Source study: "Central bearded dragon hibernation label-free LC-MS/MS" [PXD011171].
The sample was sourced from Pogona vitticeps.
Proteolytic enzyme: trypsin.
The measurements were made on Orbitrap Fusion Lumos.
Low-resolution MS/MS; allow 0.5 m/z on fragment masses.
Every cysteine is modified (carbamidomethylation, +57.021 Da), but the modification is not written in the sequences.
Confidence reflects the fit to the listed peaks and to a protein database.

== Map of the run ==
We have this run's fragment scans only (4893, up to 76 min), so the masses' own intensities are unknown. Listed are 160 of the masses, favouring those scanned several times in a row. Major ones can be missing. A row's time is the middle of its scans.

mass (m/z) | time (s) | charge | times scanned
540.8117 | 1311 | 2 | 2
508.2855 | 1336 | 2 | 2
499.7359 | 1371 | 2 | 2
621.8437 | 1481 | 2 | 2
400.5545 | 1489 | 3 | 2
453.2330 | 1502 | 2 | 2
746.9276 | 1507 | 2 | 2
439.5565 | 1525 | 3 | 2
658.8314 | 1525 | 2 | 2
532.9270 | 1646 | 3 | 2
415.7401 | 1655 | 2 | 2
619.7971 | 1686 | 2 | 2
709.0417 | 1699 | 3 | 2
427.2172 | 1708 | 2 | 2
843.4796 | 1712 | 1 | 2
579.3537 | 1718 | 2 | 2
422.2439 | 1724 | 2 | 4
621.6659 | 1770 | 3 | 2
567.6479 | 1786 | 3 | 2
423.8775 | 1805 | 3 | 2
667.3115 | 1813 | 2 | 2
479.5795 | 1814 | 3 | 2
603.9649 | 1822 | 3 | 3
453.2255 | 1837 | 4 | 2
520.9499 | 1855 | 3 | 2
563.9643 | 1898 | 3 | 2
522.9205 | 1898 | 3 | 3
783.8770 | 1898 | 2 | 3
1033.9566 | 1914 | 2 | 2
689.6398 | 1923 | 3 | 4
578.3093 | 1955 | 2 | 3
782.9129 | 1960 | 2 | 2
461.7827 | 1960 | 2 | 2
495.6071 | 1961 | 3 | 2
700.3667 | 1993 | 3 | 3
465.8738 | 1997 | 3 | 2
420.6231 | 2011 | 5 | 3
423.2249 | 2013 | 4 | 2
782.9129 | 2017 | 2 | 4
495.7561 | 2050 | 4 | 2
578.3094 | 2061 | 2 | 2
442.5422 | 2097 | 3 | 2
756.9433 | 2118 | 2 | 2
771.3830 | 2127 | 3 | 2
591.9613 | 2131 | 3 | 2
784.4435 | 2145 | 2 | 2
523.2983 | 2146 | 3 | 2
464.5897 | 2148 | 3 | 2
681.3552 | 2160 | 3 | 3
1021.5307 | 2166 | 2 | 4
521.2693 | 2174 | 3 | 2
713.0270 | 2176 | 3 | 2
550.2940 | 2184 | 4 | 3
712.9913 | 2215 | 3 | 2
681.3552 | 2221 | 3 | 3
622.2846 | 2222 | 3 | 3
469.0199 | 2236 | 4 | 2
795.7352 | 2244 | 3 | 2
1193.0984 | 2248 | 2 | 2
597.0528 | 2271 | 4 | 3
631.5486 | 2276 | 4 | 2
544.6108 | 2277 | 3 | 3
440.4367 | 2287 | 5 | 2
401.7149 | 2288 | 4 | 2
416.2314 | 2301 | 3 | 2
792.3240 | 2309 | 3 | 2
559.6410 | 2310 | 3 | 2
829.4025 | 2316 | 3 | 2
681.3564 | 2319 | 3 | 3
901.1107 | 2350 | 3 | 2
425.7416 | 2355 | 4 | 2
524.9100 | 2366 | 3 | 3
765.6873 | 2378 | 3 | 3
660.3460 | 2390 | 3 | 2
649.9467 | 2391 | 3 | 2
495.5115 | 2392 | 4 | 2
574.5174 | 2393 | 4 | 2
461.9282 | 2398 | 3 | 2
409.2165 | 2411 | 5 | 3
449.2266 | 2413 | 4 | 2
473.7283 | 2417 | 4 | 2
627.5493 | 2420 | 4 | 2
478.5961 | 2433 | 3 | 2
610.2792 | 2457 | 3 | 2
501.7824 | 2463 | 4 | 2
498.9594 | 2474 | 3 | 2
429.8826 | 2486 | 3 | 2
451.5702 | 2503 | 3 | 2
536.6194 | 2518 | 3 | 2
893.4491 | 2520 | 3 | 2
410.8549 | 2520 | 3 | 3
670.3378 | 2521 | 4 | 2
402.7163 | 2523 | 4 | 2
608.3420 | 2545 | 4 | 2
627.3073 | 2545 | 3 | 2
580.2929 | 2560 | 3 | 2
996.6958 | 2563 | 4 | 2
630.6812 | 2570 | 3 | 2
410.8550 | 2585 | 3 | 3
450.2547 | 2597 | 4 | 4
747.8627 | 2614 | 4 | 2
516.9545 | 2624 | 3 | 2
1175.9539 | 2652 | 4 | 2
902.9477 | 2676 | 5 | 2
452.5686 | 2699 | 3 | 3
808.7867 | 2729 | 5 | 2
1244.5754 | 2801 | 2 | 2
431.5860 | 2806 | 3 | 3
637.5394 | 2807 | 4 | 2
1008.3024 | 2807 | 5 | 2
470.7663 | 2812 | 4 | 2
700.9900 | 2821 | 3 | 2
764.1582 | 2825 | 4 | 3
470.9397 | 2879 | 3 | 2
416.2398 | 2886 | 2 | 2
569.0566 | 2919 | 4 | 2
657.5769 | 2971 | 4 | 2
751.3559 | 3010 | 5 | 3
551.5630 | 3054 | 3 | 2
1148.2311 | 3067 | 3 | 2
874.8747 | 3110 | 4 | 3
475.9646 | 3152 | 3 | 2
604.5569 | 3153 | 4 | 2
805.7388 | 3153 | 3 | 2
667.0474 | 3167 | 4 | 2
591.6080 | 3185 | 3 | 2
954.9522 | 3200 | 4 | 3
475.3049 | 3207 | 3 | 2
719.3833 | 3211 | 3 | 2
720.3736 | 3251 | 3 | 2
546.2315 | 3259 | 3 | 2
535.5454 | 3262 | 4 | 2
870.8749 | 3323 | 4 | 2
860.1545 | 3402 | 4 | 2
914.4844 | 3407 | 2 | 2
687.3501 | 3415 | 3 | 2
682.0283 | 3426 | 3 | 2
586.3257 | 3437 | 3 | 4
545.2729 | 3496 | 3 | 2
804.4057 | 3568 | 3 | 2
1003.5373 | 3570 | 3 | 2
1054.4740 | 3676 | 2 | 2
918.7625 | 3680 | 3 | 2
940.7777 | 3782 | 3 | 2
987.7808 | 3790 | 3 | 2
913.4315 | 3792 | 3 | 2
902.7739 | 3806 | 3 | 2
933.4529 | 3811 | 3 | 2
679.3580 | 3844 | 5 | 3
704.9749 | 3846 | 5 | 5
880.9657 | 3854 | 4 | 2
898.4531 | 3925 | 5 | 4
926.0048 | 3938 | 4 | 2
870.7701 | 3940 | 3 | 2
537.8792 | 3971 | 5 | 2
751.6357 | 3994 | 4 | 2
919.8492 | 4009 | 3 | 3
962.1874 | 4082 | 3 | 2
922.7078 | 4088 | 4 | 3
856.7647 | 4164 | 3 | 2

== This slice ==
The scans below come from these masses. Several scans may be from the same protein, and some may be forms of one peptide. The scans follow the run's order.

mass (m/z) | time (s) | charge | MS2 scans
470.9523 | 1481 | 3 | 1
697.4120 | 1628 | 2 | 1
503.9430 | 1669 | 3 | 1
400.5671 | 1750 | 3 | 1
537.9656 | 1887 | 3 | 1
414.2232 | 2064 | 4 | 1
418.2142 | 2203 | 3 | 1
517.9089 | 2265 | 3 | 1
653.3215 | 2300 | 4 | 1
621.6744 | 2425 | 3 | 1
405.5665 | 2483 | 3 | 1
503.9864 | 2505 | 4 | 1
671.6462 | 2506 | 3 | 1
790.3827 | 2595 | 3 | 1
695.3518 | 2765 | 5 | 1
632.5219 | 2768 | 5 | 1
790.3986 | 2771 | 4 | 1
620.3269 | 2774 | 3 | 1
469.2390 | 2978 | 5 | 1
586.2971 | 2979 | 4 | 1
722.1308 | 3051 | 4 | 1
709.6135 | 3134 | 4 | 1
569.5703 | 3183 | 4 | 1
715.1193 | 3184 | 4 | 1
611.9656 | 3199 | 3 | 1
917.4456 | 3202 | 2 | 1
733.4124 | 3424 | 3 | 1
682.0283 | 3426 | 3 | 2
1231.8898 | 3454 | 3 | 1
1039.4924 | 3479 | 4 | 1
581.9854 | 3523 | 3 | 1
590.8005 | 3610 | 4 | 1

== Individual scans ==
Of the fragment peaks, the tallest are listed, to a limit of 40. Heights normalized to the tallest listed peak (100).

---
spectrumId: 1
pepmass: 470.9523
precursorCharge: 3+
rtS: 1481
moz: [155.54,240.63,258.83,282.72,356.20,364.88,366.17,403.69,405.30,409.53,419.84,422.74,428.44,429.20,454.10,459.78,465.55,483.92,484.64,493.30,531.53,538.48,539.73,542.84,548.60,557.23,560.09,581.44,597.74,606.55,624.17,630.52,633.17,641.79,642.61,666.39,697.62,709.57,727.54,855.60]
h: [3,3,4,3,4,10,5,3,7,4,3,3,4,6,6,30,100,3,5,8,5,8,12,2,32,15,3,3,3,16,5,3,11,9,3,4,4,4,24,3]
First choice: QAVQEKPVKKQK
Assignment confidence: firm
Other contenders: none found
Source protein: Activated RNA polymerase II transcriptional coactivator p15 (SUB1, A0A6J0UU21)
Labelled peaks:
- 493.30: y8++
- 531.53: y4
- 557.23: y9++
- 606.55: y10++
- 630.52: y5
- 633.17: b11++ or y11-H2O++
- 641.79: y11++
- 666.39: b6-H2O
- 727.54: y6
- 855.60: y7

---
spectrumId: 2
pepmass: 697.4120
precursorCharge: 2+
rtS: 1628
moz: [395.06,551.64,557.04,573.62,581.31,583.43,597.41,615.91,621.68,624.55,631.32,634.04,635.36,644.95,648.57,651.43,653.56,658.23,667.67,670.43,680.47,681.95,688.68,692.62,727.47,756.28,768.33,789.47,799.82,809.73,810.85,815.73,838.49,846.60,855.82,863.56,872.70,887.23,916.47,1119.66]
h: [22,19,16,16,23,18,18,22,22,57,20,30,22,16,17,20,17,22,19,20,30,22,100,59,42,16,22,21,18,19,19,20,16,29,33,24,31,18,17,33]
Relative to scan 1, the neutral mass is about 17.03 Da lighter. The peaks in common include that scan's y6, y7 and y9++.
First choice: [-17.0265]-QAVQEKPVKKQK
Assignment confidence: firm
Other contenders: none found
Source protein: Activated RNA polymerase II transcriptional coactivator p15 (SUB1, A0A6J0UU21)
Labelled peaks:
- 557.04: y9++
- 624.55: b11++
- 688.68: p-H2O++
- 727.47: y6
- 846.60: b8-NH3
- 855.82: y7
- 863.56: b8
- 1119.66: b10

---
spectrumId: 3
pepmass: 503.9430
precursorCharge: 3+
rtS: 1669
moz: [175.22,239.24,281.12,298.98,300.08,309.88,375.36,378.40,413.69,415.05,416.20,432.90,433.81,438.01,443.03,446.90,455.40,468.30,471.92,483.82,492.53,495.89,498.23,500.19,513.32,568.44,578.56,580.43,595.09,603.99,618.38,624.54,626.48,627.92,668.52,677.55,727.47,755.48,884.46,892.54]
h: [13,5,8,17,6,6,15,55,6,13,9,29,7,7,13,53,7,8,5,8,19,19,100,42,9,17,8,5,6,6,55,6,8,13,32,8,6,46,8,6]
First choice: not identified

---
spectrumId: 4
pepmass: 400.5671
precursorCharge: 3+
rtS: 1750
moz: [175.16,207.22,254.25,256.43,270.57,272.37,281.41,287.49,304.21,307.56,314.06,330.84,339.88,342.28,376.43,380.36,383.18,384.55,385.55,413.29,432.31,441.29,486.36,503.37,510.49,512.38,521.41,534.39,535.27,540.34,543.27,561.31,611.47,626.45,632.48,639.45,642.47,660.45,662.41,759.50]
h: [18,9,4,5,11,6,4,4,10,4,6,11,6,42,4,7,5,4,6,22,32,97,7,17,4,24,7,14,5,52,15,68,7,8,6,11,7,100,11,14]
First choice: RGQVVVEKER
Assignment confidence: firm
Other contenders: none found
Source protein: Coronin (CORO1B, A0A6J0ULU7)
Labelled peaks:
- 175.16: y1
- 270.57: b5++
- 304.21: y2
- 330.84: y5++
- 342.28: b3
- 380.36: y6++
- 413.29: a4
- 432.31: y3
- 441.29: b4
- 540.34: b5
- 543.27: y4-H2O
- 561.31: y4
- 639.45: b6
- 660.45: y5
- 759.50: y6

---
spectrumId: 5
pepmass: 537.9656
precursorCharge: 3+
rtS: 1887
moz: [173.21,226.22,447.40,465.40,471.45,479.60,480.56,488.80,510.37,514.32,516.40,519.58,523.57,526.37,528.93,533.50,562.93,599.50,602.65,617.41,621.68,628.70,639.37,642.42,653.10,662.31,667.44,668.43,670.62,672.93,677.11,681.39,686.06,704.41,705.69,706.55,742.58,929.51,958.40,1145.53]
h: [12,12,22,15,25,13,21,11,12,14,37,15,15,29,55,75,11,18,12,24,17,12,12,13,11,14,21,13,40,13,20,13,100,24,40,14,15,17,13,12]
First choice: KLPKSEPQSTGGAVGR
Assignment confidence: good
Other contenders: none found
Source protein: small monomeric GTPase (RAB5B, A0A6J0SQ07)
Labelled peaks:
- 465.40: y10++
- 516.40: y6
- 526.37: a5
- 617.41: y7
- 677.11: y14-H2O++
- 686.06: y14++
- 704.41: y8
- 742.58: y15++
- 929.51: y10
- 1145.53: y12

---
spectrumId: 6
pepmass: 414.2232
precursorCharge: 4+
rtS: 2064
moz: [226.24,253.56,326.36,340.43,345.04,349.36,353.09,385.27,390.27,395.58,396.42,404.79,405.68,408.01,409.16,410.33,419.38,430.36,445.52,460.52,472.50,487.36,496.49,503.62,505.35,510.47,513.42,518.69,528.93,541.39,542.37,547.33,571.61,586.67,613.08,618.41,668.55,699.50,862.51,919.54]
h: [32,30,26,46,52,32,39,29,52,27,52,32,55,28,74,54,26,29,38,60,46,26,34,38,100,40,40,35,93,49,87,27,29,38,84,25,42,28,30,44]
First choice: KATEPAHGPFIDKSR
Assignment confidence: firm
Other contenders: none found
Source protein: Microtubule-actin cross-linking factor 1 isoform X1 (MACF1, A0ABM5ETG1)
Labelled peaks:
- 353.09: y9+++
- 390.27: y3
- 409.16: y11+++
- 430.36: b4
- 445.52: b9++
- 460.52: y8++
- 487.36: y4-H2O
- 505.35: y4
- 518.69: b10++
- 528.93: y9++
- 613.08: y11++
- 618.41: y5
- 862.51: y7
- 919.54: y8

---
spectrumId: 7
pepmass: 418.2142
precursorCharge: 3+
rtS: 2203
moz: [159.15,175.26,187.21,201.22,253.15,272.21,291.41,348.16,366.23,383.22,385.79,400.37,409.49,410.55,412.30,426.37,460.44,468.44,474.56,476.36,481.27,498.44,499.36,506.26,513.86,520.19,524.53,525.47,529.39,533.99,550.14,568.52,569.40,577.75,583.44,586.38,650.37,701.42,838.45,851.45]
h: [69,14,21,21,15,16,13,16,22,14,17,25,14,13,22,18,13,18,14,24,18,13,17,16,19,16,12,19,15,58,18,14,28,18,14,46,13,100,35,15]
First choice: SVDIHDSVQPR
Assignment confidence: firm
Other contenders: none found
Source protein: Brefeldin A-inhibited guanine nucleotide-exchange protein 1 (ARFGEF1, A0A6J0V5C3)
Labelled peaks:
- 159.15: a2
- 175.26: y1
- 187.21: b2
- 272.21: y2
- 383.22: y3-NH3
- 400.37: y3
- 412.30: p-H2O+++
- 476.36: y8++
- 499.36: y4
- 533.99: y9++
- 569.40: y5-NH3
- 583.44: y10++
- 586.38: y5
- 701.42: y6
- 838.45: y7

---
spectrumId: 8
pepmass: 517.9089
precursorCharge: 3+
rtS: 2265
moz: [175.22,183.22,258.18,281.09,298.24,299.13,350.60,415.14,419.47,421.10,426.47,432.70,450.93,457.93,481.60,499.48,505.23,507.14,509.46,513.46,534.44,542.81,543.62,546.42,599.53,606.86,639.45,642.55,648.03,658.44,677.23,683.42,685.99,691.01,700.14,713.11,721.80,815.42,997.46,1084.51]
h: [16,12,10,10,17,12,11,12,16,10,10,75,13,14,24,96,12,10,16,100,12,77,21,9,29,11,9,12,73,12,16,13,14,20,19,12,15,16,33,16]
First choice: AGEPLSPGCHSFHR
Assignment confidence: firm
Other contenders: none found
Source protein: Rho guanine nucleotide exchange factor 2 (ARHGEF2, A0ABM5F451)
Labelled peaks:
- 175.22: y1
- 258.18: b3
- 426.47: b9-H2O++ or y11-H2O+++
- 432.70: y11+++
- 450.93: y7++
- 499.48: y8++
- 542.81: y9++
- 546.42: y4
- 599.53: y10++
- 648.03: y11++
- 683.42: y5
- 997.46: y8
- 1084.51: y9

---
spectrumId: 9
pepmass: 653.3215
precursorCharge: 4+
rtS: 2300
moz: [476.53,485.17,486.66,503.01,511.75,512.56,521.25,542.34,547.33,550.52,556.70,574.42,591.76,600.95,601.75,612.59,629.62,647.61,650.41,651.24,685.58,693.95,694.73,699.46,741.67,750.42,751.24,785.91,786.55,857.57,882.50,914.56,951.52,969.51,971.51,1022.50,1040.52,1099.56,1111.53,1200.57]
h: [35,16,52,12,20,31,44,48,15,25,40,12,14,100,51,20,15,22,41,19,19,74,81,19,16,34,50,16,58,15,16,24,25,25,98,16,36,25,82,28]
First choice: ASGLGHASSGGSAALSVTQGGASSHQATR
Assignment confidence: firm
Other contenders: none found
Source protein: TP53-binding protein 1 isoform X1 (TP53BP1, A0ABM5EWY4)
Labelled peaks:
- 485.17: b12++
- 547.33: b14-H2O++
- 550.52: y11++
- 556.70: b14++
- 600.95: y12++
- 647.61: b16-H2O++
- 650.41: y13++
- 693.95: y14++
- 699.46: y6
- 750.42: y15++ or b9-H2O
- 785.91: y16++
- 857.57: y8
- 882.50: b11
- 914.56: y9
- 951.52: b12-H2O
- 969.51: b12
- 971.51: y10
- 1022.50: b13-H2O
- 1040.52: b13
- 1099.56: y11
- 1111.53: b14
- 1200.57: y12

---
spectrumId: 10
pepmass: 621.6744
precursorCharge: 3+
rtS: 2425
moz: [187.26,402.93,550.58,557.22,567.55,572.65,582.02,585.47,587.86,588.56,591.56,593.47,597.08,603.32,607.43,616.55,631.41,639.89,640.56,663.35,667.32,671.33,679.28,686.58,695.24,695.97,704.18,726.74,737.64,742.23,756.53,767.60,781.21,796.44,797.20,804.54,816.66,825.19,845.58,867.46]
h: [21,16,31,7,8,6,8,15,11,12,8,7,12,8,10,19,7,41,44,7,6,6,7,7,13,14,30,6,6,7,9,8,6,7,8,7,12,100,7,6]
First choice: TLGGKQPVYDTTIRTGR
Assignment confidence: firm
Other contenders: none found
Source protein: Microtubule-actin cross-linking factor 1 isoform X1 (MACF1, A0ABM5ETG1)
Labelled peaks:
- 187.26: a2
- 402.93: y7++
- 550.58: y15+++
- 585.47: b6
- 591.56: y10++
- 639.89: y11++
- 704.18: y12++
- 796.44: y14++
- 804.54: y7
- 816.66: b15++
- 825.19: y15++

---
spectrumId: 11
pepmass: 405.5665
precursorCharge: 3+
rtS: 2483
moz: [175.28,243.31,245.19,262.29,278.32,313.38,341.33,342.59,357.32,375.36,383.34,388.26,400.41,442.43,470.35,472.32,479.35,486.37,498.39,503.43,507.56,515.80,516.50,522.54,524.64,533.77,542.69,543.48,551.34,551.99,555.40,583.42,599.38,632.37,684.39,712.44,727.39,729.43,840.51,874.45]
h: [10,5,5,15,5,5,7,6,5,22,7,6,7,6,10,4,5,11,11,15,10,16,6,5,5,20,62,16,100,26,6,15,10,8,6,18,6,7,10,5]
First choice: IARLEEQLSR
Assignment confidence: firm
Other contenders: none found
Source protein: Coronin (CORO1B, A0A6J0ULU7)
Labelled peaks:
- 175.28: y1
- 245.19: y2-NH3
- 262.29: y2
- 313.38: a3
- 341.33: b3
- 375.36: y3
- 486.37: y4-NH3
- 503.43: y4
- 515.80: y8++
- 551.34: y9++
- 583.42: b5
- 632.37: y5
- 712.44: b6
- 840.51: b7
- 874.45: y7

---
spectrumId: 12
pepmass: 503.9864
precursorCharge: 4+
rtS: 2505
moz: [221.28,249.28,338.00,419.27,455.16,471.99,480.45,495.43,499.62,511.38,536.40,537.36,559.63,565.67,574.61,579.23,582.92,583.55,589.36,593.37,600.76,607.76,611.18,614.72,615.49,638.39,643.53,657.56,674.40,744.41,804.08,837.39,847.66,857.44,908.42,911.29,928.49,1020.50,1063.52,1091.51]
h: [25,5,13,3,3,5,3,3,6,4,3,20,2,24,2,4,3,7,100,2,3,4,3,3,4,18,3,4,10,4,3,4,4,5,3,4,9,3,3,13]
First choice: TFASGQRDEIAYHGMSSR
Assignment confidence: firm
Other contenders: none found
Source protein: Rho guanine nucleotide exchange factor 2 (ARHGEF2, A0ABM5F451)
Labelled peaks:
- 221.28: a2
- 249.28: b2
- 338.00: y6++
- 419.27: y7++
- 480.45: y4
- 537.36: y5
- 565.67: y15+++
- 638.39: y17+++
- 674.40: y6
- 804.08: y14++
- 837.39: y7
- 847.66: y15++
- 908.42: y8

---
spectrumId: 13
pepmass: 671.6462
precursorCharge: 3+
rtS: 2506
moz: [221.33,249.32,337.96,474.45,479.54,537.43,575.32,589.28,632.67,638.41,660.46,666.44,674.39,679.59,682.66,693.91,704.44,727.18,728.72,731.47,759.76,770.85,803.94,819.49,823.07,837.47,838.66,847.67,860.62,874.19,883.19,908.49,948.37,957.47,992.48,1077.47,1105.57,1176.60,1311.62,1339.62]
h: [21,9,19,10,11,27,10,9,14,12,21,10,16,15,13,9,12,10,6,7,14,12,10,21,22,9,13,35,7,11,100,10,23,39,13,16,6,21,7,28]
Same neutral mass as scan 12, at another charge and at about the same time. Shared peaks include that scan's y6, y6++, y7, y8, y14++ and y15++.
First choice: TFASGQRDEIAYHGMSSR
Assignment confidence: firm
Other contenders: none found
Source protein: Rho guanine nucleotide exchange factor 2 (ARHGEF2, A0ABM5F451)
Labelled peaks:
- 337.96: y6++
- 575.32: b6-NH3
- 589.28: b11++ or y16+++
- 674.39: y6
- 731.47: b7-NH3
- 803.94: y14++
- 819.49: y7-H2O
- 837.47: y7
- 838.66: y15-H2O++
- 847.67: y15++
- 883.19: y16++
- 908.49: y8
- 992.48: b9
- 1105.57: b10
- 1176.60: b11
- 1311.62: a12
- 1339.62: b12

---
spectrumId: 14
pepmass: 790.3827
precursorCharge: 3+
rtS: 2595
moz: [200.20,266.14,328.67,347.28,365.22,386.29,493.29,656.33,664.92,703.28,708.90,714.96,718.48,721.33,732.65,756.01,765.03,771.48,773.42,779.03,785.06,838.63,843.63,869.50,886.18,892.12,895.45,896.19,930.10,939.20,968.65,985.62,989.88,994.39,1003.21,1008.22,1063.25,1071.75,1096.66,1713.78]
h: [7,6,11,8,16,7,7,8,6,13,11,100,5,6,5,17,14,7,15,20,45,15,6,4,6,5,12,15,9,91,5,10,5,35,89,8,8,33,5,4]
First choice: NLHQSNFSLSGAQVDDNNPRR
Assignment confidence: firm
Other contenders: none found
Source protein: Dihydropyrimidinase-related protein 1 isoform X1 (CRMP1, A0ABM5GHC8)
Labelled peaks:
- 200.20: a2
- 328.67: y5++
- 347.28: b3-H2O
- 365.22: b3
- 386.29: y6++
- 493.29: b4
- 656.33: y5
- 664.92: y12++
- 708.90: y19-H2O+++
- 714.96: y19+++
- 721.33: y13++
- 732.65: b20+++
- 756.01: y14-H2O++
- 765.03: y14++
- 771.48: y6
- 838.63: y15++
- 869.50: y7-NH3
- 895.45: y16++
- 930.10: y17-H2O++
- 939.20: y17++
- 968.65: y8-NH3
- 985.62: y8
- 994.39: y18-H2O++ or y18-NH3++
- 1003.21: y18++
- 1071.75: y19++
- 1096.66: y9-NH3
- 1713.78: b16

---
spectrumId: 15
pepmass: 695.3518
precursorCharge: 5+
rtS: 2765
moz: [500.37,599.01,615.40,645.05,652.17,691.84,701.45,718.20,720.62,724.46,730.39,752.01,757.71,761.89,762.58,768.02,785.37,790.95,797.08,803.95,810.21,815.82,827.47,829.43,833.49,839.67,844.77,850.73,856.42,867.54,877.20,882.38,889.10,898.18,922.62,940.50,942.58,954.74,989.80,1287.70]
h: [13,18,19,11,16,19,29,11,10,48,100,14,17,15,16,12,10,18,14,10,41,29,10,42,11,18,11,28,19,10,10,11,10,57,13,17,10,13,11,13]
First choice: SSPAKTQPPPIRNLHQSNFSLSGAQVDDNNPR
Assignment confidence: good
Other contenders: none found
Source protein: Dihydropyrimidinase-related protein 1 isoform X1 (CRMP1, A0ABM5GHC8)
Labelled peaks:
- 500.37: y4
- 615.40: y5
- 691.84: p-H2O^5
- 701.45: b19+++
- 730.39: y6
- 797.08: b22+++
- 829.43: y7
- 877.20: b16++
- 940.50: y8-NH3

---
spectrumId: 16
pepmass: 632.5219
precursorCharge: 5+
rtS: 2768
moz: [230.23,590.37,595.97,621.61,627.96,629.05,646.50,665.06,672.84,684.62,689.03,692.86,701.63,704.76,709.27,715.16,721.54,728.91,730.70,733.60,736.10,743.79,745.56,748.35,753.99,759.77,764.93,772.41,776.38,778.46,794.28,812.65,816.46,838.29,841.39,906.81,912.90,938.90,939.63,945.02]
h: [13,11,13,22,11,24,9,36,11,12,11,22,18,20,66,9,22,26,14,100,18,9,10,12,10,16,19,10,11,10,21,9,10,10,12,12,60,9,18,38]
Relative to scan 14, this peptide measures about 789.45 Da heavier. Shared peaks include scan 14's y12++, y13++, y14++ and y15++.
First choice: TQPPPIRNLHQSNFSLSGAQVDDNNPRR
Assignment confidence: good
Other contenders: none found
Source protein: Dihydropyrimidinase-related protein 1 isoform X1 (CRMP1, A0ABM5GHC8)
Labelled peaks:
- 230.23: b2
- 629.05: p-H2O^5
- 665.06: y12++
- 721.54: y13++
- 764.93: y14++
- 772.41: b7-H2O
- 838.29: y15++
- 912.90: y24+++
- 945.02: y25+++

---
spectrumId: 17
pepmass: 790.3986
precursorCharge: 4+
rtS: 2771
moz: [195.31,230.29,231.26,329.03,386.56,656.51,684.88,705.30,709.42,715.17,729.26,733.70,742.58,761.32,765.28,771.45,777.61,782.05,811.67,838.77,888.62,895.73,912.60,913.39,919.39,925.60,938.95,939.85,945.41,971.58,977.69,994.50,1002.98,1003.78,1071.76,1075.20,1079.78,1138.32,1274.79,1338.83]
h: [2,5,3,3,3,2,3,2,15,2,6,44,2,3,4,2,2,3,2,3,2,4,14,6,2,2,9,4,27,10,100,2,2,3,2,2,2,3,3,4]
The same neutral mass as scan 16, at another charge and at about the same time. Shared peaks include that scan's b2, y15++ and y24+++.
First choice: TQPPPIRNLHQSNFSLSGAQVDDNNPRR
Assignment confidence: good
Other contenders: none found
Source protein: Dihydropyrimidinase-related protein 1 isoform X1 (CRMP1, A0ABM5GHC8)
Labelled peaks:
- 230.29: b2
- 733.70: b13-H2O++
- 742.58: b13++
- 771.45: y6
- 838.77: y15++
- 895.73: y16++
- 912.60: y24+++
- 938.95: y17++
- 971.58: y26-H2O+++ or y26-NH3+++
- 1002.98: y18++

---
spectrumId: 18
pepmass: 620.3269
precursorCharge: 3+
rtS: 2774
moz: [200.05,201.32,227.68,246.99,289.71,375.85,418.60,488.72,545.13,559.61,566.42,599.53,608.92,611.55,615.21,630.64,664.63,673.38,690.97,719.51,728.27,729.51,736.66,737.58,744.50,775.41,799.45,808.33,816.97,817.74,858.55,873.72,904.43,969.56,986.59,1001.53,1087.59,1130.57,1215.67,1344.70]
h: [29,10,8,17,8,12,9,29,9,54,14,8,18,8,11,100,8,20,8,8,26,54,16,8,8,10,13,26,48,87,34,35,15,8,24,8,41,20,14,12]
First choice: LLCQEKTQEVAALEAR
Assignment confidence: firm
Other contenders: none found
Source protein: Rho guanine nucleotide exchange factor 2 (ARHGEF2, A0ABM5F451)
Labelled peaks:
- 559.61: y5
- 599.53: y11-H2O++
- 615.21: b10++
- 630.64: y6
- 729.51: y7
- 744.50: a6
- 816.97: y14++
- 858.55: y8
- 873.72: y15++
- 969.56: y9-NH3
- 986.59: y9
- 1001.53: b8
- 1087.59: y10
- 1130.57: b9
- 1215.67: y11
- 1344.70: y12

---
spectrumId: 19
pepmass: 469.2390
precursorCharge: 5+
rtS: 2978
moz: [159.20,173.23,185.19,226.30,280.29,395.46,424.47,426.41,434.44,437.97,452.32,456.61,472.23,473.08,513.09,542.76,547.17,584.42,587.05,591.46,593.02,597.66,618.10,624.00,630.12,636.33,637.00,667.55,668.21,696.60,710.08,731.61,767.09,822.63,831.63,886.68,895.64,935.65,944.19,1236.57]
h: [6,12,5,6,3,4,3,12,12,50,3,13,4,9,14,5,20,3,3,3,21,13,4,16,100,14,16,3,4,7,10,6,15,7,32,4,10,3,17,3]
First choice: SAPSIPKENFSCLTRLDHNR
Assignment confidence: firm
Other contenders: none found
Source protein: Malate dehydrogenase (MDH1, A0A6J0UFW8)
Labelled peaks:
- 159.20: b2
- 426.41: y3
- 456.61: y7++ or b5
- 513.09: y8++
- 593.02: y9++
- 597.66: y14+++
- 624.00: y15-H2O+++
- 630.12: y15+++
- 636.33: y10++ or y5-H2O
- 667.55: y16+++
- 696.60: y17+++
- 710.08: y11++
- 767.09: y12++ or b14++
- 822.63: y13-H2O++
- 831.63: y13++
- 886.68: y14-H2O++
- 895.64: y14++
- 944.19: y15++

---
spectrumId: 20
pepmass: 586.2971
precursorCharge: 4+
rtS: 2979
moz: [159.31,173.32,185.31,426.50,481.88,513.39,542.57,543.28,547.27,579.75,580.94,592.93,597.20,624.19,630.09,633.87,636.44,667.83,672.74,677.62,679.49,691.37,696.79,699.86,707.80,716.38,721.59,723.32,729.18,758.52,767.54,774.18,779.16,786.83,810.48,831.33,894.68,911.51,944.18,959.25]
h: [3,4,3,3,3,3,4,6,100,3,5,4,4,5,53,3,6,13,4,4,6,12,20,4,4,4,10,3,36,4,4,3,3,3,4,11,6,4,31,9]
The same neutral mass as scan 19, at another charge and at about the same time. The peaks in common include that scan's y9++, y13++, y15++, y15+++, y16+++ and y17+++.
First choice: SAPSIPKENFSCLTRLDHNR
Assignment confidence: firm
Other contenders: none found
Source protein: Malate dehydrogenase (MDH1, A0A6J0UFW8)
Labelled peaks:
- 579.75: b11++
- 592.93: y9++
- 630.09: y15+++
- 667.83: y16+++
- 696.79: y17+++
- 716.38: b13++
- 729.18: y18+++
- 831.33: y13++
- 911.51: y7
- 944.18: y15++
- 959.25: b17++

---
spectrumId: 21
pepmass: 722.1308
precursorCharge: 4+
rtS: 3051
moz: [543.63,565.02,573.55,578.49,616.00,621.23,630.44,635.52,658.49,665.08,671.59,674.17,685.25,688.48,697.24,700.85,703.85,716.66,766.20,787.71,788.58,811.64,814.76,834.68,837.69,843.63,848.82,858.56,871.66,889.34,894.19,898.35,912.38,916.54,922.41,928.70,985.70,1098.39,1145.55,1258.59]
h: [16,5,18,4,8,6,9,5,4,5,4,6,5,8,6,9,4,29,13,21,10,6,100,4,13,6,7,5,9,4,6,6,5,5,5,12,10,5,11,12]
First choice: KRTWNTENDLPVYLARPGTTAQTPR
Assignment confidence: good
Other contenders: none found
Source protein: Dihydropyrimidinase-related protein 1 isoform X1 (CRMP1, A0ABM5GHC8)
Labelled peaks:
- 543.63: y15+++
- 573.55: b9++
- 578.49: y11++
- 658.49: a5
- 700.85: y19+++
- 716.66: y13++
- 766.20: y14++
- 787.71: b6
- 788.58: b6 isotope
- 814.76: y15++
- 916.54: b7
- 928.70: y9 or y17++
- 985.70: y18++
- 1145.55: b9
- 1258.59: b10

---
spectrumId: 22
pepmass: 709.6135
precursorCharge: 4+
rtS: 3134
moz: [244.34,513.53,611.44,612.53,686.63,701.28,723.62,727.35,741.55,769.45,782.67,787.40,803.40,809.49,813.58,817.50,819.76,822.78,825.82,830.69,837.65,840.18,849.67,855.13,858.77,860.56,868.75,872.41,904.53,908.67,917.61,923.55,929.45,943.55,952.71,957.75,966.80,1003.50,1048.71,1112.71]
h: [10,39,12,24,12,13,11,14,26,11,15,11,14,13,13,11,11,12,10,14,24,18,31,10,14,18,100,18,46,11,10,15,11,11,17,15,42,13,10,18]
First choice: NKVTELQGVSRGMYDGPVYEVPATPK
Assignment confidence: good
Other contenders: none found
Source protein: Dihydropyrimidinase-related protein 1 isoform X1 (CRMP1, A0ABM5GHC8)
Labelled peaks:
- 244.34: y2
- 513.53: y5
- 612.53: y6
- 701.28: b13++
- 741.55: y7
- 782.67: b14++
- 813.58: b7
- 840.18: b15++
- 868.75: b16++
- 904.53: y8
- 952.71: b9-NH3
- 957.75: b18-H2O++
- 966.80: b18++
- 1112.71: b20++

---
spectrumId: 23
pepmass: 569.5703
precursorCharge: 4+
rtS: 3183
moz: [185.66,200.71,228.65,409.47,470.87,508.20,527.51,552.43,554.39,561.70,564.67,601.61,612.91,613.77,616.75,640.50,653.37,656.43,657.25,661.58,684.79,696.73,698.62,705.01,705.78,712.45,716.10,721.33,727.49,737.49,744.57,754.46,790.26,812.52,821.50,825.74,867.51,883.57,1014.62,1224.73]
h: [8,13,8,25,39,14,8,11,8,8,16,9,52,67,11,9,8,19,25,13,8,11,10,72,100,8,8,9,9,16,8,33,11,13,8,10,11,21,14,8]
First choice: NIAEPTAGIPSPLMGQLKKGPR
Assignment confidence: firm
Other contenders: none found
Source protein: TP53-binding protein 1 isoform X1 (TP53BP1, A0ABM5EWY4)
Labelled peaks:
- 612.91: y11++
- 616.75: y18+++
- 656.43: y12++
- 696.73: b14++ or y13-NH3++
- 698.62: y6
- 705.01: y13++
- 721.33: y21+++
- 754.46: b8
- 790.26: y15++
- 825.74: y16++
- 867.51: b9
- 883.57: y8
- 1014.62: y9
- 1224.73: y11

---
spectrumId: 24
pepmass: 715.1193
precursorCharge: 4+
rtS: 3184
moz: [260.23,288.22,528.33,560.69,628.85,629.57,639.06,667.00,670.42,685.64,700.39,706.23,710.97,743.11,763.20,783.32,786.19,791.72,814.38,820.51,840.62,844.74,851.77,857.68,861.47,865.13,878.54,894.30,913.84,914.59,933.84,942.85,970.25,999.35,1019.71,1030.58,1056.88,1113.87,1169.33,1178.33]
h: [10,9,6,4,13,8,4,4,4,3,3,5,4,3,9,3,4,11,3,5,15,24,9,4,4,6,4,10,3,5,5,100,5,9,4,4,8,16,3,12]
First choice: TWNTENDLPVYLARPGTTAQTPRQK
Assignment confidence: firm
Other contenders: none found
Source protein: Dihydropyrimidinase-related protein 1 isoform X1 (CRMP1, A0ABM5GHC8)
Labelled peaks:
- 260.23: a2
- 288.22: b2
- 528.33: y4
- 628.85: y17+++
- 629.57: y5
- 710.97: p-H2O++++
- 763.20: y14++
- 844.74: y15++
- 851.77: y23-H2O+++
- 857.68: y23+++
- 861.47: b7
- 894.30: y16++
- 914.59: b16++
- 942.85: y17++
- 999.35: y18++
- 1030.58: y9
- 1056.88: y19++
- 1113.87: y20++
- 1169.33: y21-H2O++
- 1178.33: y21++

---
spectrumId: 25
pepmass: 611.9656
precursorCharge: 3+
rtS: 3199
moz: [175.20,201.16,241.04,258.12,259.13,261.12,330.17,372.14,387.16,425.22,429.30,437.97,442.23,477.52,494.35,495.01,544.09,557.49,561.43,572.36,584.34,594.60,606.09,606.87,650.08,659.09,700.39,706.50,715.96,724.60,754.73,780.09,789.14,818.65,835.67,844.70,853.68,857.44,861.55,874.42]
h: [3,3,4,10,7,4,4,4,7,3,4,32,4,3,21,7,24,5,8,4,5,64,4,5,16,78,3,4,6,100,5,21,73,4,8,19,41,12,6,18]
First choice: GAEEMETVIPTDVMRR
Assignment confidence: firm
Other contenders: none found
Source protein: protein deglycase (PARK7, A0A6J0U6X8)
Labelled peaks:
- 175.20: y1
- 258.12: b3
- 387.16: b4
- 437.97: y7++
- 494.35: y8++
- 544.09: y9++
- 561.43: y4
- 594.60: y10++
- 606.09: p-H2O+++
- 650.08: y11-H2O++
- 659.09: y11++
- 724.60: y12++
- 780.09: y13-H2O++
- 789.14: y13++
- 844.70: y14-H2O++
- 853.68: y14++
- 857.44: y7-NH3
- 874.42: y7

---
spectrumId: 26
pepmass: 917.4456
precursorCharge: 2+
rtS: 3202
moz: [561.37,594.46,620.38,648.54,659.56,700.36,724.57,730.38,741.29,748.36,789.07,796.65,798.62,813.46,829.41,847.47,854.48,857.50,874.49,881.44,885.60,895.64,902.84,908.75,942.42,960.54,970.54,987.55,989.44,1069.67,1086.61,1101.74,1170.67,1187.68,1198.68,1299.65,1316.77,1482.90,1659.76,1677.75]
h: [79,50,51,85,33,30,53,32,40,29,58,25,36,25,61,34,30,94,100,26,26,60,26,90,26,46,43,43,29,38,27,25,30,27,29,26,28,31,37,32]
Same neutral mass as scan 25, at another charge and at about the same time. Shared peaks include scan 25's y4, y7, y10++, y12++ and y13++.
First choice: GAEEMETVIPTDVMRR
Assignment confidence: firm
Other contenders: none found
Source protein: protein deglycase (PARK7, A0A6J0U6X8)
Labelled peaks:
- 561.37: y4
- 594.46: y10++
- 724.57: y12++
- 730.38: b7-H2O
- 748.36: b7
- 789.07: y13++
- 829.41: b8-H2O
- 847.47: b8
- 857.50: y7-NH3
- 874.49: y7
- 908.75: p-H2O++
- 942.42: b9-H2O
- 960.54: b9
- 987.55: y8
- 1086.61: y9
- 1170.67: y10-NH3
- 1187.68: y10
- 1299.65: y11-NH3
- 1316.77: y11
- 1659.76: b15

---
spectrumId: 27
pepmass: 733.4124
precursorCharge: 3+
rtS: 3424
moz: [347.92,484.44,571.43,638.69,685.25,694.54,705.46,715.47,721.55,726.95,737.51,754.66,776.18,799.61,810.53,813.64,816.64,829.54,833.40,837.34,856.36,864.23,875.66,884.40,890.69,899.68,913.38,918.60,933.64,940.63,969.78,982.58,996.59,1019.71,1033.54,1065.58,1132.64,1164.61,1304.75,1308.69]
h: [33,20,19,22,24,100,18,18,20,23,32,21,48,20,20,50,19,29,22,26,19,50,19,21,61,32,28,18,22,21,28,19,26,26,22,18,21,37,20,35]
First choice: ASTLVTPSHGDLEPVPLLVPR
Assignment confidence: firm
Other contenders: none found
Source protein: TP53-binding protein 1 isoform X1 (TP53BP1, A0ABM5EWY4)
Labelled peaks:
- 347.92: y6++
- 484.44: y4
- 694.54: y6
- 721.55: y13++
- 813.64: y15++
- 864.23: y16++
- 890.69: y8
- 1019.71: y9
- 1132.64: y10
- 1304.75: y12
- 1308.69: b13

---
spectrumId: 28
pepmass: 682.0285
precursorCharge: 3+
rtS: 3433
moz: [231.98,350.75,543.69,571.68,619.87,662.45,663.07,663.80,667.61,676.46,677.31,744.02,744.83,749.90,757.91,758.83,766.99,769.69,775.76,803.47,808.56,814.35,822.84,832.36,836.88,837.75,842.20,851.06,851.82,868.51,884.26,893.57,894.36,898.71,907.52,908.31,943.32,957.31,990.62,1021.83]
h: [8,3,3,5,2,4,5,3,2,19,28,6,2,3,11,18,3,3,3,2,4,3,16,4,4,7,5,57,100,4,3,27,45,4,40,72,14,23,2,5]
First choice: LRRESPESEGPIYEGLVI
Assignment confidence: firm
Other contenders: none found
Source protein: Vacuolar protein sorting-associated protein 35 (VPS35, A0ABM5EV28)
Labelled peaks:
- 619.87: b11++
- 757.91: b13++
- 822.84: b14++
- 851.06: b15++
- 868.51: b7
- 907.52: b16++
- 957.31: b17++ or y17-H2O++

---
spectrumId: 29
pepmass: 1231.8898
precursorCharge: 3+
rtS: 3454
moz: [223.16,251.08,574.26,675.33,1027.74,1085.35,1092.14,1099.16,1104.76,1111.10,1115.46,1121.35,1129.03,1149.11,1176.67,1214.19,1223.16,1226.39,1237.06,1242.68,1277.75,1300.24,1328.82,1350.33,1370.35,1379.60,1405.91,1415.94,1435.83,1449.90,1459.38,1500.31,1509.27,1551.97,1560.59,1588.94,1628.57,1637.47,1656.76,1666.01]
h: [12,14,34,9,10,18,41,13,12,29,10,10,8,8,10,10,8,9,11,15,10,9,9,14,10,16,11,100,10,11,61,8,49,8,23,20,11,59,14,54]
First choice: SYLGPGTTSPMEMTSVANGRFSSGYHMATTPESEL
Assignment confidence: good
Other contenders: none found
Source protein: Transporter (SLC6A17, A0A6J0V526)
Labelled peaks:
- 223.16: a2
- 251.08: b2
- 574.26: y5
- 675.33: y6
- 1027.74: y19++
- 1092.14: y31+++
- 1111.10: y32+++
- 1115.46: y10
- 1121.35: y21++
- 1237.06: y23++
- 1415.94: y26++
- 1459.38: y27++
- 1509.27: y28++
- 1560.59: b30++ or y29++
- 1588.94: y30++
- 1637.47: y31++
- 1656.76: y15
- 1666.01: y32++

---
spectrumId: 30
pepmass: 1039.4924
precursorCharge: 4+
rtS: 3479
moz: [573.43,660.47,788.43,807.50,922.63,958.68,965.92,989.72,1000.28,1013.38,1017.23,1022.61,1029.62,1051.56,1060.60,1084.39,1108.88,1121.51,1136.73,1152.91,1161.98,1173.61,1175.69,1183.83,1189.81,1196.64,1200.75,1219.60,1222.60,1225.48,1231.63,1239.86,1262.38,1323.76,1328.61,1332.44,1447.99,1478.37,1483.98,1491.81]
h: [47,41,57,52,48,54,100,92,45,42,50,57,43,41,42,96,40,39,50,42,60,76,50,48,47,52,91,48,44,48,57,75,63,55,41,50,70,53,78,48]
First choice: VKEFGISPSDIPFSQGSGSRSDLSPSYEYDDFSPSITR
Assignment confidence: good
Other contenders: none found
Source protein: Kinesin-like protein (KIF2A, A0A6J0SSH4)
Labelled peaks:
- 573.43: y5
- 660.47: y6
- 807.50: y7
- 922.63: y8
- 1060.60: b10
- 1161.98: y20++
- 1173.61: b11
- 1196.64: b23++
- 1200.75: y10
- 1262.38: y23++
- 1332.44: b26++
- 1478.37: b28++
- 1491.81: y27++

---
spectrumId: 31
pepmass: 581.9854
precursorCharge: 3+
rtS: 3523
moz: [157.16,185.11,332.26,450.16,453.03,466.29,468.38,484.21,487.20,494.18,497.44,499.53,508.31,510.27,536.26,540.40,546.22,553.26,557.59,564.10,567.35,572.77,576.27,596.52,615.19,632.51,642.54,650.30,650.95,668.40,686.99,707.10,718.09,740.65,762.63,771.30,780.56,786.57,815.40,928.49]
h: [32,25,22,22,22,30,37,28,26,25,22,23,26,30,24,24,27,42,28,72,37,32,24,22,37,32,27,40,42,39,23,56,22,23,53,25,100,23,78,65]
First choice: AIFLADGKIFTTGFSR
Assignment confidence: firm
Other contenders: none found
Source protein: Coronin (CORO1B, A0A6J0ULU7)
Labelled peaks:
- 157.16: a2 or y1-H2O
- 185.11: b2
- 332.26: b3
- 466.29: y4
- 557.59: y10++
- 567.35: y5
- 576.27: p-H2O+++
- 615.19: y11++
- 650.30: y12++
- 668.40: y6
- 707.10: y13++
- 780.56: y14++
- 815.40: y7
- 928.49: y8

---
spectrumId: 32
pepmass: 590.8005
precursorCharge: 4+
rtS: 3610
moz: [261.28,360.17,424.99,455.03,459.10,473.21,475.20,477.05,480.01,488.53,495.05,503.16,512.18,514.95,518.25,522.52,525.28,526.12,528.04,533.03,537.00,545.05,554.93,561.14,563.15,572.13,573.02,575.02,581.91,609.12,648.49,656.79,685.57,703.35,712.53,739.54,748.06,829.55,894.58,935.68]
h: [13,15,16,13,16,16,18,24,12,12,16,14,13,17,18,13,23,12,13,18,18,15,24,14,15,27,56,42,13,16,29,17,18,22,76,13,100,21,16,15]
First choice: CRAPEVAQHVFQAYETIVKN
Assignment confidence: firm
Other contenders: none found
Source protein: AP complex subunit beta (AP1B1, A0ABM5F2J2)
Labelled peaks:
- 261.28: y2
- 360.17: y3
- 473.21: y4
- 525.28: b9++
- 575.02: b10++
- 648.49: b11++
- 656.79: y11++
- 703.35: y6
- 712.53: b12++
- 748.06: b13++
- 829.55: b14++

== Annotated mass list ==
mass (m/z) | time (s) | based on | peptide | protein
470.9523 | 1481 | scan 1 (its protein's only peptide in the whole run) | QAVQEKPVKKQK | SUB1 (rests on one peptide)
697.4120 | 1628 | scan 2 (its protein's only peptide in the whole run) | [-17.0265]-QAVQEKPVKKQK | SUB1 (rests on one peptide)
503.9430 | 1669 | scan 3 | not assigned | -
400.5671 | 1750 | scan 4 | RGQVVVEKER | CORO1B
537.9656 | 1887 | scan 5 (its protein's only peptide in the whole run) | KLPKSEPQSTGGAVGR | RAB5B (rests on one peptide)
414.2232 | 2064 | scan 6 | KATEPAHGPFIDKSR | MACF1
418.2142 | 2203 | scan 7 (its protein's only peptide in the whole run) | SVDIHDSVQPR | ARFGEF1 (rests on one peptide)
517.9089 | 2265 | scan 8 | AGEPLSPGCHSFHR | ARHGEF2
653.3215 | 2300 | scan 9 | ASGLGHASSGGSAALSVTQGGASSHQATR | TP53BP1
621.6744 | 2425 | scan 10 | TLGGKQPVYDTTIRTGR | MACF1
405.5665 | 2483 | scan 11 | IARLEEQLSR | CORO1B
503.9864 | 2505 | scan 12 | TFASGQRDEIAYHGMSSR | ARHGEF2
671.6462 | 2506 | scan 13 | TFASGQRDEIAYHGMSSR | ARHGEF2
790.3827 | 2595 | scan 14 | NLHQSNFSLSGAQVDDNNPRR | CRMP1
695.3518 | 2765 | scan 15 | SSPAKTQPPPIRNLHQSNFSLSGAQVDDNNPR | CRMP1
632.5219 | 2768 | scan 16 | TQPPPIRNLHQSNFSLSGAQVDDNNPRR | CRMP1
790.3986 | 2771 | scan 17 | TQPPPIRNLHQSNFSLSGAQVDDNNPRR | CRMP1
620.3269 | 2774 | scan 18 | LLCQEKTQEVAALEAR | ARHGEF2
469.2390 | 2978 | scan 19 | SAPSIPKENFSCLTRLDHNR | MDH1
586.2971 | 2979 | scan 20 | SAPSIPKENFSCLTRLDHNR | MDH1
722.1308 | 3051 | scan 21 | KRTWNTENDLPVYLARPGTTAQTPR | CRMP1
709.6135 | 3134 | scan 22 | NKVTELQGVSRGMYDGPVYEVPATPK | CRMP1
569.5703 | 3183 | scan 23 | NIAEPTAGIPSPLMGQLKKGPR | TP53BP1
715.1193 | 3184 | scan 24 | TWNTENDLPVYLARPGTTAQTPRQK | CRMP1
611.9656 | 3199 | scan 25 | GAEEMETVIPTDVMRR | PARK7
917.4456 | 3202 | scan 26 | GAEEMETVIPTDVMRR | PARK7
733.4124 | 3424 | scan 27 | ASTLVTPSHGDLEPVPLLVPR | TP53BP1
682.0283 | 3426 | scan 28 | LRRESPESEGPIYEGLVI | VPS35
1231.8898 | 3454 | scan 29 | SYLGPGTTSPMEMTSVANGRFSSGYHMATTPESEL | SLC6A17
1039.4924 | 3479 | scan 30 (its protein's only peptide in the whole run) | VKEFGISPSDIPFSQGSGSRSDLSPSYEYDDFSPSITR | KIF2A (rests on one peptide)
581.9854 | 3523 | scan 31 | AIFLADGKIFTTGFSR | CORO1B
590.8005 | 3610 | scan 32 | CRAPEVAQHVFQAYETIVKN | AP1B1

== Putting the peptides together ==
- Scans 4, 11 and 31: 3 peptides of Coronin (CORO1B, A0A6J0ULU7). These scans cover residues 207-216, 226-241 and 478-487 of its 493 residues.
- Scans 6 and 10: 2 peptides of Microtubule-actin cross-linking factor 1 isoform X1 (MACF1, A0ABM5ETG1). These scans cover residues 6882-6898 and 7229-7243 of its 7706 residues.
- Scans 8, 12, 13 and 18: 3 peptides of Rho guanine nucleotide exchange factor 2 (ARHGEF2, A0ABM5F451). These scans cover residues 1046-1061 and 1124-1155 of its 1211 residues.
- Scans 9, 23 and 27: 3 peptides of TP53-binding protein 1 isoform X1 (TP53BP1, A0ABM5EWY4). These scans cover residues 340-360, 761-782 and 1169-1197 of its 1827 residues.
- Scans 14, 15, 16, 17, 21, 22 and 24: 6 peptides of Dihydropyrimidinase-related protein 1 isoform X1 (CRMP1, A0ABM5GHC8). These scans cover residues 5-31, 600-625 and 635-667 of its 686 residues.